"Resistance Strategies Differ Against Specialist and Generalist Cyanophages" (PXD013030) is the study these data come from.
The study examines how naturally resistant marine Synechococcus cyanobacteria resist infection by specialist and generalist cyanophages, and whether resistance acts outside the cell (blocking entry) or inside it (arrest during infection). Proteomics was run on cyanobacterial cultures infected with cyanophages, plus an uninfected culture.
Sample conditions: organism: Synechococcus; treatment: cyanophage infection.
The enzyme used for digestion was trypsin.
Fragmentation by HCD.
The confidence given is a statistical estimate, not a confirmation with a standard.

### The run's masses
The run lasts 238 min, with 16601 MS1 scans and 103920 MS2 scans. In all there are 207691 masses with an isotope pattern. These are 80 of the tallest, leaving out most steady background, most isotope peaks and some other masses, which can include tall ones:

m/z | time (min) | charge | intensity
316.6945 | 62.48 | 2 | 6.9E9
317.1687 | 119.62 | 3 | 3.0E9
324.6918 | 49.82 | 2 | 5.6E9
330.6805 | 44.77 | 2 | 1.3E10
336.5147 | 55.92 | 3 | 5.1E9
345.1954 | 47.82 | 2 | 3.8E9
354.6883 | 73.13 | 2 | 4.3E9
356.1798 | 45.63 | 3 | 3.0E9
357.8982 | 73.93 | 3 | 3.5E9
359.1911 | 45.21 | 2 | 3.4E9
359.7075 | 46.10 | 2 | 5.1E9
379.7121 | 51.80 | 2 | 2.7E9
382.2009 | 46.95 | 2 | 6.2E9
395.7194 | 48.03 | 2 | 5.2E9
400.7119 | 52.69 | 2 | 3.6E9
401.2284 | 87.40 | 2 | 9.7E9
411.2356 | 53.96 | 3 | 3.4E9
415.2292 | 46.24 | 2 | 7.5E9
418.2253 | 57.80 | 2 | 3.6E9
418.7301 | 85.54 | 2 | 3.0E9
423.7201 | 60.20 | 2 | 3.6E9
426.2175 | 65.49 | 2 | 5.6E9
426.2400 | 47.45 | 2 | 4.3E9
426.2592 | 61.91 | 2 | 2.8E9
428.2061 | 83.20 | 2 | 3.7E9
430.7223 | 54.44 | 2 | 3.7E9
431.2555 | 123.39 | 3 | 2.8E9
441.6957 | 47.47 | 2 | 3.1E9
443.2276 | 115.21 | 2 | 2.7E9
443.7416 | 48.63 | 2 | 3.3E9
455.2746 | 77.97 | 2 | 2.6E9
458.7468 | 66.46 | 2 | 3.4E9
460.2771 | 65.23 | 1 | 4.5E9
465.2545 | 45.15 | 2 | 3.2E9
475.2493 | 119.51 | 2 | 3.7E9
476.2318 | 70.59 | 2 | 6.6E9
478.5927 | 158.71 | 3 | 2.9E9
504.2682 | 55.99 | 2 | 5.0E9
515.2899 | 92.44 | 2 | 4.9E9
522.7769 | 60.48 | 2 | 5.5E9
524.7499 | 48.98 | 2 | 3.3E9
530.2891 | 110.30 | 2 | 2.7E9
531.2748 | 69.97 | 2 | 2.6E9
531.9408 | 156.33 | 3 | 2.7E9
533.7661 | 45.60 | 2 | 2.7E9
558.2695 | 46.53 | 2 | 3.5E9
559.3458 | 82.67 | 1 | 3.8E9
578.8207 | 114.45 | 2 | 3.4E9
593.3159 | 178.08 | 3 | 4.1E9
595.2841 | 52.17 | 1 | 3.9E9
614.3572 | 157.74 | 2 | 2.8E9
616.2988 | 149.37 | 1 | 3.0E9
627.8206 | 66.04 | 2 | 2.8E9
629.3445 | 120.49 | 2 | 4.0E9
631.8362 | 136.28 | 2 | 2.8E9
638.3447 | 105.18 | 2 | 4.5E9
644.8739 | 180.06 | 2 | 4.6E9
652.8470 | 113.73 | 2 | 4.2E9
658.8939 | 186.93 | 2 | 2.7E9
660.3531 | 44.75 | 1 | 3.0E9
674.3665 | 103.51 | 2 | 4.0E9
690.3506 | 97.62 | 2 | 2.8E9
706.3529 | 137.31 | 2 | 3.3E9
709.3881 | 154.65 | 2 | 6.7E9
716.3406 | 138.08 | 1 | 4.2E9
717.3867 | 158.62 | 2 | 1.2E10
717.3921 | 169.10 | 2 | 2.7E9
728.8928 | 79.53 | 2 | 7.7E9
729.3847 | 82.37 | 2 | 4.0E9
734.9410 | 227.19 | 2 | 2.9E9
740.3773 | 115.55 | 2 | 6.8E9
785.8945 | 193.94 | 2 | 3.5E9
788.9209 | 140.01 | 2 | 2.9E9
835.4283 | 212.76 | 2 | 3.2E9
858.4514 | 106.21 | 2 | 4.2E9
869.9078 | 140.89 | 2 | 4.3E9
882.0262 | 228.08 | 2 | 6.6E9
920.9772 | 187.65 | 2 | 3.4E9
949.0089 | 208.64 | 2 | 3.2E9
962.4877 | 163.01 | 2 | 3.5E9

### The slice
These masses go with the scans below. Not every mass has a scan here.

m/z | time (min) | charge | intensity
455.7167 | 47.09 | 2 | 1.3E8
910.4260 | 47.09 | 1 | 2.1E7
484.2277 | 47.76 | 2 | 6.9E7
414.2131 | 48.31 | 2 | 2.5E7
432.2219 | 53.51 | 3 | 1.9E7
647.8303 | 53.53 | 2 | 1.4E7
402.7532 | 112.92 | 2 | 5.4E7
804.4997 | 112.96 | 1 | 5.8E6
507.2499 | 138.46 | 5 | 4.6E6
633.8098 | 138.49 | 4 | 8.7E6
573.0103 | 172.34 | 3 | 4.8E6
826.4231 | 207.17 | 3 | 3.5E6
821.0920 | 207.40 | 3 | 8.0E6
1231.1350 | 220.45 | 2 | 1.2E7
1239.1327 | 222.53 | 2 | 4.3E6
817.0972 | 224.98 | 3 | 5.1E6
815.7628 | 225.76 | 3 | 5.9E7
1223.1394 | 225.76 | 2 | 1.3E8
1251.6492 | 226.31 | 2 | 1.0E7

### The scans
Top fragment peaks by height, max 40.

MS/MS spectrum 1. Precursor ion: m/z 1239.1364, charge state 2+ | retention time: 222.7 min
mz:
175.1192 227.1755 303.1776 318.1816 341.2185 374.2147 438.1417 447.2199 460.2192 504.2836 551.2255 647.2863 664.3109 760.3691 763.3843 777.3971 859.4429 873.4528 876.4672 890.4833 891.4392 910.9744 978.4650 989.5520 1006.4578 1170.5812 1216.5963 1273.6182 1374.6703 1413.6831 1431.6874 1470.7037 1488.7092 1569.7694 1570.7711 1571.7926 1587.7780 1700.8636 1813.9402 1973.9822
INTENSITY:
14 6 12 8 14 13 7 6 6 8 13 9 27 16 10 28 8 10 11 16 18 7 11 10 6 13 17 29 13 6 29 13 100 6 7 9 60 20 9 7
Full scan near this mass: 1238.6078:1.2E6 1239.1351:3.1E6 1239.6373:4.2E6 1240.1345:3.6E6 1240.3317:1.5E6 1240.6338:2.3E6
Peak assignments: y1 (175.1192) | b2 (227.1755) | y3 (303.1776) | b3 (341.2185) | y4 (374.2147) | int NYC(cam) (438.1417) | int W(diox)GIA (460.2192) | b4 (504.2836) | int INYC(cam) (551.2255) | b5-NH3 (647.2863) | b5 (664.3109) | b6-NH3 (760.3691) | b6 (777.3971) | b7-NH3 (873.4528) | b7 (890.4833) | y8 (891.4392) | b8 (989.5520) | y9 (1006.4578) | y11 (1216.5963) | y12 (1273.6182) | y13 (1374.6703) | y14-H2O (1413.6831) | y14 (1431.6874) | y15-H2O (1470.7037) | y15 (1488.7092) | y16 (1587.7780) | y17 (1700.8636) | y18 (1813.9402) | y19 (1973.9822)
Possible peptides:
* LINYC(cam)LIVGGTGPLDEW(diox)GIAGAR | moderate

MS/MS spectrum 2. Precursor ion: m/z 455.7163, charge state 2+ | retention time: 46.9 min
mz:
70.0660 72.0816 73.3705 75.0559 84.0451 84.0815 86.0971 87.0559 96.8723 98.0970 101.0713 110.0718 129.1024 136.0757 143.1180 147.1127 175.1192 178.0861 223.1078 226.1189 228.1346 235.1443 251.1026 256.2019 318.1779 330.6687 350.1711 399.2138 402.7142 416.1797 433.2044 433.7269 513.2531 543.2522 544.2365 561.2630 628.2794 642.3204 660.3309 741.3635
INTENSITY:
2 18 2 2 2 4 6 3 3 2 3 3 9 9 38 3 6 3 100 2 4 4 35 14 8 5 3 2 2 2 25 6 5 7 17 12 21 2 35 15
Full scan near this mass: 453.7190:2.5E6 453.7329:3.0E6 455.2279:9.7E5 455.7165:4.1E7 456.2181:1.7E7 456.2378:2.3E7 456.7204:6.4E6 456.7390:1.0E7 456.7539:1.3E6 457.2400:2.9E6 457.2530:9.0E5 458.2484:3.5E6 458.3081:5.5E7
Peak assignments: immonium V (72.0816) | immonium Q-NH3 (84.0451) | immonium K-NH3 (84.0815) | immonium N (87.0559) | immonium Q (101.0713) | y1-H2O (129.1024) | immonium Y (136.0757) | y1 (147.1127) | a2 (223.1078) | int VQ (228.1346) | b2 (251.1026) | y3 (318.1779) | y6^2 (330.6687) | b3 (350.1711) | y4-NH3 (416.1797) | y4 (433.2044) | y5-H2O (543.2522) | y5-NH3 (544.2365) | y5 (561.2630) | y6-H2O (642.3204) | y6 (660.3309)
Possible peptides:
* SYVQDGNK | very strong

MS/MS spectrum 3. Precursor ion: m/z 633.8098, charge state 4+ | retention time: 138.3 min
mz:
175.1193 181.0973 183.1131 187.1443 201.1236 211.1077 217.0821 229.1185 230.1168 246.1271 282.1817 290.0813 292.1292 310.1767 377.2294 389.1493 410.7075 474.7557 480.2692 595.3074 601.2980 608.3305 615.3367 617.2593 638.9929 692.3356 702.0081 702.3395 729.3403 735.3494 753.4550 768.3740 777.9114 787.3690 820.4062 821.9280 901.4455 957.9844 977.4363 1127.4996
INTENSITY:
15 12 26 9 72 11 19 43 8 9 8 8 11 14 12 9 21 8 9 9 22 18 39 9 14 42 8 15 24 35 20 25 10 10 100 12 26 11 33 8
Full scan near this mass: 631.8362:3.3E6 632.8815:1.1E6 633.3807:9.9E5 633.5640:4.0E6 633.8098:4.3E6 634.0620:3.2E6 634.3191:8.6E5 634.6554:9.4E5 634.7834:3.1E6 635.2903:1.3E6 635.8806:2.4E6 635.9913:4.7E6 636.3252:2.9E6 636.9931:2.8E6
Peak assignments: y1 (175.1193) | a2 (201.1236) | b2-H2O (211.1077) | b2 (229.1185) | int EC(cam) (290.0813) | b3-H2O (310.1767) | int VEC(cam) (389.1493) | y8^2 (410.7075) | y9^2 (474.7557) | y4 (480.2692) | y16^3 (601.2980) | y6 (608.3305) | b5 (617.2593) | y17^3 (638.9929) | y18^3 (692.3356) | y19^3 (735.3494) | y20^3 (768.3740) | y14^2 (777.9114) | y8 (820.4062) | y16^2 (901.4455) | y17^2 (957.9844)
Possible peptides:
* EVVEC(cam)IC(cam)SHLDQLKPDGAPHAR as its M+1 isotope | very strong

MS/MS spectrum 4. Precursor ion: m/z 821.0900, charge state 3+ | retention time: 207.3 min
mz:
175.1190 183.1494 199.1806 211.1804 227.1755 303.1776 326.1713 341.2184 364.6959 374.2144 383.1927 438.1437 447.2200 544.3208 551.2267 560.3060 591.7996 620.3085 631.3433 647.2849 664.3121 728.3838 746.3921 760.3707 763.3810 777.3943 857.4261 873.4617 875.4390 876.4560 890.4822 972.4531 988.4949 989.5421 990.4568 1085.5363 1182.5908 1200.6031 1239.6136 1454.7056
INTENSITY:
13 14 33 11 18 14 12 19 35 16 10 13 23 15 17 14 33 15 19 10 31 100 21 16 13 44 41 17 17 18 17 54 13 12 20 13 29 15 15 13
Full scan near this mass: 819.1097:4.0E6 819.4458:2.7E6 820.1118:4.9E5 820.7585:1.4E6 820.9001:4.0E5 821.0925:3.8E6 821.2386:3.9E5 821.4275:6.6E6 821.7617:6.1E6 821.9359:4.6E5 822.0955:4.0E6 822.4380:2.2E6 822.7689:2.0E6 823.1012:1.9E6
Peak assignments: y1 (175.1190) | a2 (199.1806) | b2 (227.1755) | y3 (303.1776) | int PLD (326.1713) | b3 (341.2184) | y4 (374.2144) | int GPLD (383.1927) | int NYC(cam) (438.1437) | y6 (544.3208) | int INYC(cam) (551.2267) | y11-H2O^2 (591.7996) | y12-H2O^2 (620.3085) | b5-NH3 (647.2849) | b5 (664.3121) | y7 (746.3921) | b6-NH3 (760.3707) | b6 (777.3943) | y8-H2O (857.4261) | b7-NH3 (873.4617) | y8 (875.4390) | b7 (890.4822) | y9-H2O (972.4531) | b8 (989.5421) | y9 (990.4568) | y10-H2O (1085.5363) | y11-H2O (1182.5908) | y11 (1200.6031) | y12-H2O (1239.6136) | y15-H2O (1454.7056)
Possible peptides:
* LINYC(cam)LIVGGTGPLDEW(ox)GIAGAR | moderate

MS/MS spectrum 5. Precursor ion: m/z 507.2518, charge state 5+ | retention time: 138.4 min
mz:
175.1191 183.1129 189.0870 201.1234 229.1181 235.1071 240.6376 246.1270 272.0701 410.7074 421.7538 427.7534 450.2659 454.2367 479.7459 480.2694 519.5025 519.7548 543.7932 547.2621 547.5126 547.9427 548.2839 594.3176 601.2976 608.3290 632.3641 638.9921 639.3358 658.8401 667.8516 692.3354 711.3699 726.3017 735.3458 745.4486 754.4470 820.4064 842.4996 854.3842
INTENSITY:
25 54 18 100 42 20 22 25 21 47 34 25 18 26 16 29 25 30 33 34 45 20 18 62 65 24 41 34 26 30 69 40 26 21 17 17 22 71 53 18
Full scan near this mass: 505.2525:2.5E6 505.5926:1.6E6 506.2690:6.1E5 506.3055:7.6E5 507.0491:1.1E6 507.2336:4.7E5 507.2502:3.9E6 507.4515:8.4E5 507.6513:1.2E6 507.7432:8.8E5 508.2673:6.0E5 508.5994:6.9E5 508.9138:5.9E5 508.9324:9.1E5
Peak assignments: y1 (175.1191) | a2 (201.1234) | b2 (229.1181) | y4^2 (240.6376) | y8^2 (410.7074) | y4 (480.2694) | y16^3 (601.2976) | y6 (608.3290) | y17^3 (638.9921) | y18^3 (692.3354) | y19^3 (735.3458) | y8 (820.4064)
Possible peptides:
* EVVEC(cam)IC(cam)SHLDQLKPDGAPHAR as its M+1 isotope | strong

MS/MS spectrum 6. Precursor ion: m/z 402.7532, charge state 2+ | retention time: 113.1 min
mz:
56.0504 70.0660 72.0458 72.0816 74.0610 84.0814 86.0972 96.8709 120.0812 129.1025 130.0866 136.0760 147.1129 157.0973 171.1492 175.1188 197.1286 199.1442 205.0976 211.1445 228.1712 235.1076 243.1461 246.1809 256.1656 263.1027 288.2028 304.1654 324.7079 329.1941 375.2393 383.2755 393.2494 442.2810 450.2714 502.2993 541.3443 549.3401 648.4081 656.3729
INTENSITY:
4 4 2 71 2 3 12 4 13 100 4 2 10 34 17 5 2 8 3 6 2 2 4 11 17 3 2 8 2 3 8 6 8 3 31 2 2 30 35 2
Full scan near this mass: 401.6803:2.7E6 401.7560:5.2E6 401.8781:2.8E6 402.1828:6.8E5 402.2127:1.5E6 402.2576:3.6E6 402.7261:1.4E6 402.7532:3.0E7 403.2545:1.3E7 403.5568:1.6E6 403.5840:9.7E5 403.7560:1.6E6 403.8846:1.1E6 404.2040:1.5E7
Peak assignments: immonium V (72.0816) | immonium K-NH3 (84.0814) | immonium F (120.0812) | a2 (129.1025) | y1-NH3 (130.0866) | y1 (147.1129) | b2 (157.0973) | int VV-CO (171.1492) | int VV (199.1442) | int GF (205.0976) | a3 (228.1712) | y2 (246.1809) | b3 (256.1656) | int VGF (304.1654) | y6^2 (324.7079) | y3-H2O (375.2393) | y3 (393.2494) | y4 (450.2714) | y5 (549.3401) | y6 (648.4081)
Possible peptides:
* GVVVGFVK | very strong

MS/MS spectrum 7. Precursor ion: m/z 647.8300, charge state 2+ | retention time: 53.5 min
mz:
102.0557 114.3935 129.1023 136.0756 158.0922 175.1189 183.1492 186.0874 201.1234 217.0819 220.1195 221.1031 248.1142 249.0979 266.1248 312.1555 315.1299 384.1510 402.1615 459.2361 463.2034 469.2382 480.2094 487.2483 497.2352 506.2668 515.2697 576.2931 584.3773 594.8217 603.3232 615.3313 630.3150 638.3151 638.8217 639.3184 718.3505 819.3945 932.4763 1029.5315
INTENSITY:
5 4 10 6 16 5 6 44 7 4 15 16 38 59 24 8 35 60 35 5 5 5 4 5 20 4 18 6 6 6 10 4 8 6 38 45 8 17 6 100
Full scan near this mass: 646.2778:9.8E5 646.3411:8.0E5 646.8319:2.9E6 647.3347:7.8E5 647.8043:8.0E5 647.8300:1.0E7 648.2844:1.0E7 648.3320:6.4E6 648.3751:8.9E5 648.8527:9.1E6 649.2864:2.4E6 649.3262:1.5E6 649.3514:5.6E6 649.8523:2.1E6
Peak assignments: y1-NH3 (158.0922) | y1 (175.1189) | int AN (186.0874) | int TD (217.0819) | b2-H2O (248.1142) | b2-NH3 (249.0979) | b2 (266.1248) | b4-NH3 (459.2361) | y10-H2O^2 (506.2668) | y10^2 (515.2697) | y6 (603.3232) | p-H2O^2 (638.8217) | p-NH3^2 (639.3184) | y7 (718.3505) | y8 (819.3945) | y9 (932.4763) | y10 (1029.5315)
Possible peptides:
* QHPLTDTAANAR | very strong

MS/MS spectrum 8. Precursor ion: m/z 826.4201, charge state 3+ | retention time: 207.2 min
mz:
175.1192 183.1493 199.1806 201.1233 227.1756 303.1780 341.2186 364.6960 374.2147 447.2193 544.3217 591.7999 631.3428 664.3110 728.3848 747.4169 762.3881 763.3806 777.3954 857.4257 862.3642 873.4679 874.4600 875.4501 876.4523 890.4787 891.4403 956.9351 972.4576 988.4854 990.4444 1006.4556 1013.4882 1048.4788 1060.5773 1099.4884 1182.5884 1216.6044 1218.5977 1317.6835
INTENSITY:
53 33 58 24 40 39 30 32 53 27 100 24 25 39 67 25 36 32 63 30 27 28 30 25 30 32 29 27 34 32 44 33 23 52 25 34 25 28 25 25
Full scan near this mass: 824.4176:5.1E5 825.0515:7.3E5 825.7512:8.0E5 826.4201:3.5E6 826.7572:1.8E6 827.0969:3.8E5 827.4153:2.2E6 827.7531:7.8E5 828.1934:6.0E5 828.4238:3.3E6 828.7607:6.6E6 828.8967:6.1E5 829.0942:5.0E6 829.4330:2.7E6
Peak assignments: y1 (175.1192) | a2 (199.1806) | b2 (227.1756) | y3 (303.1780) | b3 (341.2186) | y4 (374.2147) | y6 (544.3217) | b5 (664.3110) | y7 (762.3881) | b6 (777.3954) | b7 (890.4787) | y8 (891.4403) | y9 (1006.4556) | y22^2 (1182.5884) | y11 (1216.6044)
Possible peptides:
* LINYC(cam)LIVGGTGPLDEW(diox)GIAGAR | strong

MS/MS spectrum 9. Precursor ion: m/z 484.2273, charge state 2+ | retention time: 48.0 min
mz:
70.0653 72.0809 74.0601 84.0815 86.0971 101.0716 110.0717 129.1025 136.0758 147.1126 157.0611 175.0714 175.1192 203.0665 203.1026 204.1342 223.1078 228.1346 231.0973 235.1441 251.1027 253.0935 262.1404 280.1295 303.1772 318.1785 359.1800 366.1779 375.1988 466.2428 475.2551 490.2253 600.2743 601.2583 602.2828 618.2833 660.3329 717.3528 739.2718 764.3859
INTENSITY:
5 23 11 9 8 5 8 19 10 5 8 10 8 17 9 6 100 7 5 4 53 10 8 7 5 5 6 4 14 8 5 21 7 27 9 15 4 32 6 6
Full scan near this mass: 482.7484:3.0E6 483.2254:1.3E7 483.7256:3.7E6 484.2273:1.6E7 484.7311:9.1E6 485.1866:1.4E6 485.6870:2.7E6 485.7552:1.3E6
Peak assignments: immonium V (72.0809) | immonium K-NH3 (84.0815) | immonium Q (101.0716) | y1-H2O (129.1025) | immonium Y (136.0758) | y1 (147.1126) | a2 (223.1078) | int VQ (228.1346) | b2 (251.1027) | y3 (318.1785) | y6^2 (359.1800) | y4 (490.2253) | y5-H2O (600.2743) | y5-NH3 (601.2583) | y5 (618.2833) | y6 (717.3528)
Possible peptides:
* SYVQD(cam)GNK | weak
* SYVQDGNK(cam) | very weak
The site of the modification is ambiguous.

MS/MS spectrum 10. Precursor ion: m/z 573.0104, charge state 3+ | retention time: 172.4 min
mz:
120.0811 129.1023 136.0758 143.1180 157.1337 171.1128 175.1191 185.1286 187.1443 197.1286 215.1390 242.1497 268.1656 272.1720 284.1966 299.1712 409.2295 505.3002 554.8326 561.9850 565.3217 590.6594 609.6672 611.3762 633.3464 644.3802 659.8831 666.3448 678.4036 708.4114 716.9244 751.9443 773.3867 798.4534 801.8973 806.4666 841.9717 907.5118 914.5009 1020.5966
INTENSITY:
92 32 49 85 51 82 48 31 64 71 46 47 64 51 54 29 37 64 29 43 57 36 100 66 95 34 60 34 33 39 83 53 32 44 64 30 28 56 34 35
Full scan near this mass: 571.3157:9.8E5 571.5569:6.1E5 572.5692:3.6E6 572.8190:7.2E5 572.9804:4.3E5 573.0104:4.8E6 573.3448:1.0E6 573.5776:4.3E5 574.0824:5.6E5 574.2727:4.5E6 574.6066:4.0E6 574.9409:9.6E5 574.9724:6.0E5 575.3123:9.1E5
Peak assignments: y1 (175.1191) | a2 (187.1443) | b2-H2O (197.1286) | b2 (215.1390) | int AIG (242.1497) | b3-H2O (268.1656) | y2 (272.1720) | int IGL (284.1966) | int GLQ (299.1712) | y3 (409.2295) | y5 (565.3217) | y12^2 (659.8831) | y6 (678.4036) | y14^2 (751.9443) | y7 (806.4666) | y8 (907.5118) | y9 (1020.5966)
Possible peptides:
* LTAIGLQLTQLGVHPR | very strong

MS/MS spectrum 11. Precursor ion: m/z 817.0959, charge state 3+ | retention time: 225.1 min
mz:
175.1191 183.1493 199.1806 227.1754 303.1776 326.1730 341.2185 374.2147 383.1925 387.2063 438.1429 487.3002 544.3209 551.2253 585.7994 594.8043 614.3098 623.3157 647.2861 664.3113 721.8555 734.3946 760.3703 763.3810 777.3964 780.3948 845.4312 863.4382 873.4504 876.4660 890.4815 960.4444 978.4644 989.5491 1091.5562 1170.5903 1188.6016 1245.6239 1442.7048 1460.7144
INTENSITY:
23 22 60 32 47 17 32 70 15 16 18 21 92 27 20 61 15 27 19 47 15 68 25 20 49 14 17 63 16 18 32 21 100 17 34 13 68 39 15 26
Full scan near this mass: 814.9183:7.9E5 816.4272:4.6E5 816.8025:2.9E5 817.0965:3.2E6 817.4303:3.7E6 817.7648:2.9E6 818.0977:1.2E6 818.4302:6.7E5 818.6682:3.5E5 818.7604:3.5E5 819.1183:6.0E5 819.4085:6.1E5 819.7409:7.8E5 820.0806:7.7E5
Relative to scan 8, the neutral mass is about 27.97 Da lighter. Shared peaks include scan 8's b3, b5, b6, b7, y1, y3, y4 and y6. Shifted by that mass: that scan's y9 to 978.4644.
Peak assignments: y1 (175.1191) | a2 (199.1806) | b2 (227.1754) | y3 (303.1776) | int PLD (326.1730) | b3 (341.2185) | y4 (374.2147) | int GPLD (383.1925) | int C(cam)LI (387.2063) | int NYC(cam) (438.1429) | y5 (487.3002) | y6 (544.3209) | int INYC(cam) (551.2253) | y11-H2O^2 (585.7994) | y11^2 (594.8043) | y12-H2O^2 (614.3098) | y12^2 (623.3157) | b5-NH3 (647.2861) | b5 (664.3113) | y15-H2O^2 (721.8555) | y7 (734.3946) | b6-NH3 (760.3703) | b6 (777.3964) | y16^2 (780.3948) | y8-H2O (845.4312) | y8 (863.4382) | b7-NH3 (873.4504) | b7 (890.4815) | y9 (978.4644) | b8 (989.5491) | y10 (1091.5562) | y11-H2O (1170.5903) | y11 (1188.6016) | y12 (1245.6239) | y15-H2O (1442.7048) | y15 (1460.7144)
Possible peptides:
* LINYC(cam)LIVGGTGPLDEW(kyn)GIAGAR | strong

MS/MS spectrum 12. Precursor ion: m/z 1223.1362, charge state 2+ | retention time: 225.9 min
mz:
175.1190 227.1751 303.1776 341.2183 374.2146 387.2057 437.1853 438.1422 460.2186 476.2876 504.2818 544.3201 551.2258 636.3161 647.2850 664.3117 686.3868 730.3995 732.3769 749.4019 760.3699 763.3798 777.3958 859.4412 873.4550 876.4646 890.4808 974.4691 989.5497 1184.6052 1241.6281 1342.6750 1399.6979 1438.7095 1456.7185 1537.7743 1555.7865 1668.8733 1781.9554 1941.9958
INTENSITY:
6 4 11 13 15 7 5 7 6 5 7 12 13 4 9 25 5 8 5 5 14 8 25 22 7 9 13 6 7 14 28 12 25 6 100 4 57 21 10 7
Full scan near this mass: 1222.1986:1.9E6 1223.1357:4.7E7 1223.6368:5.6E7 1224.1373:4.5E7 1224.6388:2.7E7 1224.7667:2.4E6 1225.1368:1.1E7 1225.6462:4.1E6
Against scan 11, this peptide measures about 4.01 Da lighter. Recurring here: that scan's b5, b6, b7, b8, y1, y3, y4 and y6. Moved by the same mass: scan 11's y7 to 730.3995, y8 to 859.4412, y9 to 974.4691, y11 to 1184.6052, y12 to 1241.6281.
Peak assignments: y1 (175.1190) | b2 (227.1751) | y3 (303.1776) | b3 (341.2183) | y4 (374.2146) | int C(cam)LI (387.2057) | int YC(cam)L (437.1853) | int NYC(cam) (438.1422) | a4 (476.2876) | b4 (504.2818) | y6 (544.3201) | int INYC(cam) (551.2258) | a5 (636.3161) | b5-NH3 (647.2850) | b5 (664.3117) | y7 (730.3995) | a6 (749.4019) | b6-NH3 (760.3699) | b6 (777.3958) | y8 (859.4412) | b7-NH3 (873.4550) | b7 (890.4808) | y9 (974.4691) | b8 (989.5497) | y11 (1184.6052) | y12 (1241.6281) | y13 (1342.6750) | y14 (1399.6979) | y15-H2O (1438.7095) | y15 (1456.7185) | y16-H2O (1537.7743) | y16 (1555.7865) | y17 (1668.8733) | y18 (1781.9554) | y19 (1941.9958)
Possible peptides:
* LINYC(cam)LIVGGTGPLDEWGIAGAR | very strong

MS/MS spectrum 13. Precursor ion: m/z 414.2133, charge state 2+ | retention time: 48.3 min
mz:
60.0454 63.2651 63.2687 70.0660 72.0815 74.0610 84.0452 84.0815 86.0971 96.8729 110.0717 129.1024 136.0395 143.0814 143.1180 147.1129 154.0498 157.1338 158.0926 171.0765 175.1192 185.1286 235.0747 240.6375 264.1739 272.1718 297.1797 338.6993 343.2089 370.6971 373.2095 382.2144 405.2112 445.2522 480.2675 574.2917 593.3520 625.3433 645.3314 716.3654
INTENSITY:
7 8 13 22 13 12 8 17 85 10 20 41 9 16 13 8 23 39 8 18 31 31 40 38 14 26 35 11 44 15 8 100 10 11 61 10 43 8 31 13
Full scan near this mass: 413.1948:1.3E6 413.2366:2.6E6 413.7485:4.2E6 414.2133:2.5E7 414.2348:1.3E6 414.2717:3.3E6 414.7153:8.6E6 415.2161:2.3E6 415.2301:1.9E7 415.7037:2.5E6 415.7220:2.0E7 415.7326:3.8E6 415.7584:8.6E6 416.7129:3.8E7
Peak assignments: a1 (60.0454) | immonium P (70.0660) | immonium L/I (86.0971) | immonium H (110.0717) | y1-NH3 (158.0926) | b2-CH4SO (171.0765) | y1 (175.1192) | b2 (235.0747) | y4^2 (240.6375) | y2 (272.1718) | y5^2 (297.1797) | y6-CH4SO^2 (338.6993) | y3 (343.2089) | y6^2 (370.6971) | p-CH4SO^2 (382.2144) | p-H2O^2 (405.2112) | y4 (480.2675) | y5 (593.3520)
Possible peptides:
* SM(ox)LHAPR | very strong

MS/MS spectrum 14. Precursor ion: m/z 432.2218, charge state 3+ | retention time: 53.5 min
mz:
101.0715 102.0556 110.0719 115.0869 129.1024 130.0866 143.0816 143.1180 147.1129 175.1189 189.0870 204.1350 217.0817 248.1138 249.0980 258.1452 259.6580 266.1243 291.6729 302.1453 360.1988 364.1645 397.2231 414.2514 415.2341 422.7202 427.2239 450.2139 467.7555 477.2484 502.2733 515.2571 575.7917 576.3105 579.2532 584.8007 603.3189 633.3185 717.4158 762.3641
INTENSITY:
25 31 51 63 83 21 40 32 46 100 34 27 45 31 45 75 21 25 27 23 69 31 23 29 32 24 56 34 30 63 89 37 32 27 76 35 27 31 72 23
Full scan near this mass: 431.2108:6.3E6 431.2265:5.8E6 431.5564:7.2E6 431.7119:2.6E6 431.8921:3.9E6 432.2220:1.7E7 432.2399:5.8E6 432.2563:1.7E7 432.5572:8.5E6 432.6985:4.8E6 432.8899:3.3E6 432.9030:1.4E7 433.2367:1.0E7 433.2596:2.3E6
The same neutral mass as scan 7, at another charge and at about the same time. The peaks in common include scan 7's b2, y1 and y6.
Peak assignments: a1 (101.0715) | immonium H (110.0719) | y1 (175.1189) | b2-H2O (248.1138) | b2-NH3 (249.0980) | b2 (266.1243) | y3 (360.1988) | y5 (502.2733) | y6 (603.3189)
Possible peptides:
* QHPLTDTAANAR | strong

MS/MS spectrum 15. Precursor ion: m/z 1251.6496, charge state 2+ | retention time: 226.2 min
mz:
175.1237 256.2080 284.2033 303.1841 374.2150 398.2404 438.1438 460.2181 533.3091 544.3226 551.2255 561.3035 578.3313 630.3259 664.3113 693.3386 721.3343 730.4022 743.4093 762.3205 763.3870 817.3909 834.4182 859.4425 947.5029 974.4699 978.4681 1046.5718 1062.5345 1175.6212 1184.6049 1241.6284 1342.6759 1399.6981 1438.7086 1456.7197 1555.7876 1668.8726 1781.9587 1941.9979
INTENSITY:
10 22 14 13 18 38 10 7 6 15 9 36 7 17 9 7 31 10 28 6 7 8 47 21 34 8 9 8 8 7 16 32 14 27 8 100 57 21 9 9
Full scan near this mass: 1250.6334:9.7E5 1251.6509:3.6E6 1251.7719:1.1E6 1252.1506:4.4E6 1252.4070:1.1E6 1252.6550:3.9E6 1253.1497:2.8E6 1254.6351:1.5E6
Relative to scan 12, the neutral mass is about 57.03 Da heavier. Recurring here: scan 12's y12, y13, y14, y15, y16, y17, y18 and y19. Moved by the same mass: scan 12's b3 to 398.2404, b4 to 561.3035, b5 to 721.3343, b6 to 834.4182, b7 to 947.5029.
Peak assignments: y4 (374.2150) | b3 (398.2404) | int NYC(cam) (438.1438) | a4 (533.3091) | y6 (544.3226) | int INYC(cam) (551.2255) | b4 (561.3035) | a5 (693.3386) | b5 (721.3343) | y7 (730.4022) | b6-NH3 (817.3909) | b6 (834.4182) | y8 (859.4425) | b7 (947.5029) | y9 (974.4699) | b8 (1046.5718) | y11 (1184.6049) | y12 (1241.6284) | y13 (1342.6759) | y14 (1399.6981) | y15-H2O (1438.7086) | y15 (1456.7197) | y16 (1555.7876) | y17 (1668.8726) | y18 (1781.9587) | y19 (1941.9979)
Possible peptides:
* (cam)-LINYC(cam)LIVGGTGPLDEWGIAGAR | moderate

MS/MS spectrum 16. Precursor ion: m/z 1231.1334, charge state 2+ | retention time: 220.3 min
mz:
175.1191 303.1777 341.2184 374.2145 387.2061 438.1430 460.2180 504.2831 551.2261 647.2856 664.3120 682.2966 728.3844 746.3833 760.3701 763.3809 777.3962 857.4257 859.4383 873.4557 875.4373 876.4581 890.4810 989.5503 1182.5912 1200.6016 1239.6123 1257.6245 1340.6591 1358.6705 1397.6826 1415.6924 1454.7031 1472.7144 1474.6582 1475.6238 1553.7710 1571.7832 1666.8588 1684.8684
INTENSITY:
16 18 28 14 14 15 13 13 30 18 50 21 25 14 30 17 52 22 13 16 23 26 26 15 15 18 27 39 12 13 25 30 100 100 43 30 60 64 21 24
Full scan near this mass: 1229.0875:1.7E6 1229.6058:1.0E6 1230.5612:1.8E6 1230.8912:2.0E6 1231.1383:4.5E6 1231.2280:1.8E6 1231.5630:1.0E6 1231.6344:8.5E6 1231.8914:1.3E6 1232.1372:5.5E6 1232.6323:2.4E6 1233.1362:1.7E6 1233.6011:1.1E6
Against scan 12, this peptide measures about 15.99 Da heavier. Recurring here: scan 12's b4, b5, b6, b7, b8, y1, y3 and y4. Moved by the same mass: that scan's y8 to 875.4373, y11 to 1200.6016, y12 to 1257.6245, y13 to 1358.6705, y14 to 1415.6924.
Peak assignments: y1 (175.1191) | y3 (303.1777) | b3 (341.2184) | y4 (374.2145) | int C(cam)LI (387.2061) | int NYC(cam) (438.1430) | b4 (504.2831) | int INYC(cam) (551.2261) | b5-NH3 (647.2856) | b5 (664.3120) | b6-NH3 (760.3701) | b6 (777.3962) | y8-H2O (857.4257) | b7-NH3 (873.4557) | y8 (875.4373) | b7 (890.4810) | b8 (989.5503) | y11-H2O (1182.5912) | y11 (1200.6016) | y12-H2O (1239.6123) | y12 (1257.6245) | y13-H2O (1340.6591) | y13 (1358.6705) | y14-H2O (1397.6826) | y14 (1415.6924) | y15-H2O (1454.7031) | y15 (1472.7144) | y16-H2O (1553.7710) | y16 (1571.7832) | y17-H2O (1666.8588) | y17 (1684.8684)
Possible peptides:
* LINYC(cam)LIVGGTGPLDEW(ox)GIAGAR | moderate

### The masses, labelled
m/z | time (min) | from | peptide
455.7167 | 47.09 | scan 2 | SYVQDGNK
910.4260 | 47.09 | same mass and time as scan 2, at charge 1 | SYVQDGNK
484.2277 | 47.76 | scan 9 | SYVQD(cam)GNK (only a guess)
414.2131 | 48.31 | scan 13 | SM(ox)LHAPR
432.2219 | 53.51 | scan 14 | QHPLTDTAANAR
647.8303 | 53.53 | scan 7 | QHPLTDTAANAR
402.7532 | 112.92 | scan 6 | GVVVGFVK
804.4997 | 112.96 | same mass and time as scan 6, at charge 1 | GVVVGFVK
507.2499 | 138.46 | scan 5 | EVVEC(cam)IC(cam)SHLDQLKPDGAPHAR as its M+1 isotope
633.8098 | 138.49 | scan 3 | EVVEC(cam)IC(cam)SHLDQLKPDGAPHAR as its M+1 isotope
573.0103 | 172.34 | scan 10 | LTAIGLQLTQLGVHPR
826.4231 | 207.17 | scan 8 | LINYC(cam)LIVGGTGPLDEW(diox)GIAGAR
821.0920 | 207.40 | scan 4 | LINYC(cam)LIVGGTGPLDEW(ox)GIAGAR (uncertain)
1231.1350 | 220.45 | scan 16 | LINYC(cam)LIVGGTGPLDEW(ox)GIAGAR (uncertain)
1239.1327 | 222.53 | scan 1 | LINYC(cam)LIVGGTGPLDEW(diox)GIAGAR (uncertain)
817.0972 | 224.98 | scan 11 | LINYC(cam)LIVGGTGPLDEW(kyn)GIAGAR
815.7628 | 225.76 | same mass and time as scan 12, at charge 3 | LINYC(cam)LIVGGTGPLDEWGIAGAR
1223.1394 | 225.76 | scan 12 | LINYC(cam)LIVGGTGPLDEWGIAGAR
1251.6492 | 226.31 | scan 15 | (cam)-LINYC(cam)LIVGGTGPLDEWGIAGAR (uncertain)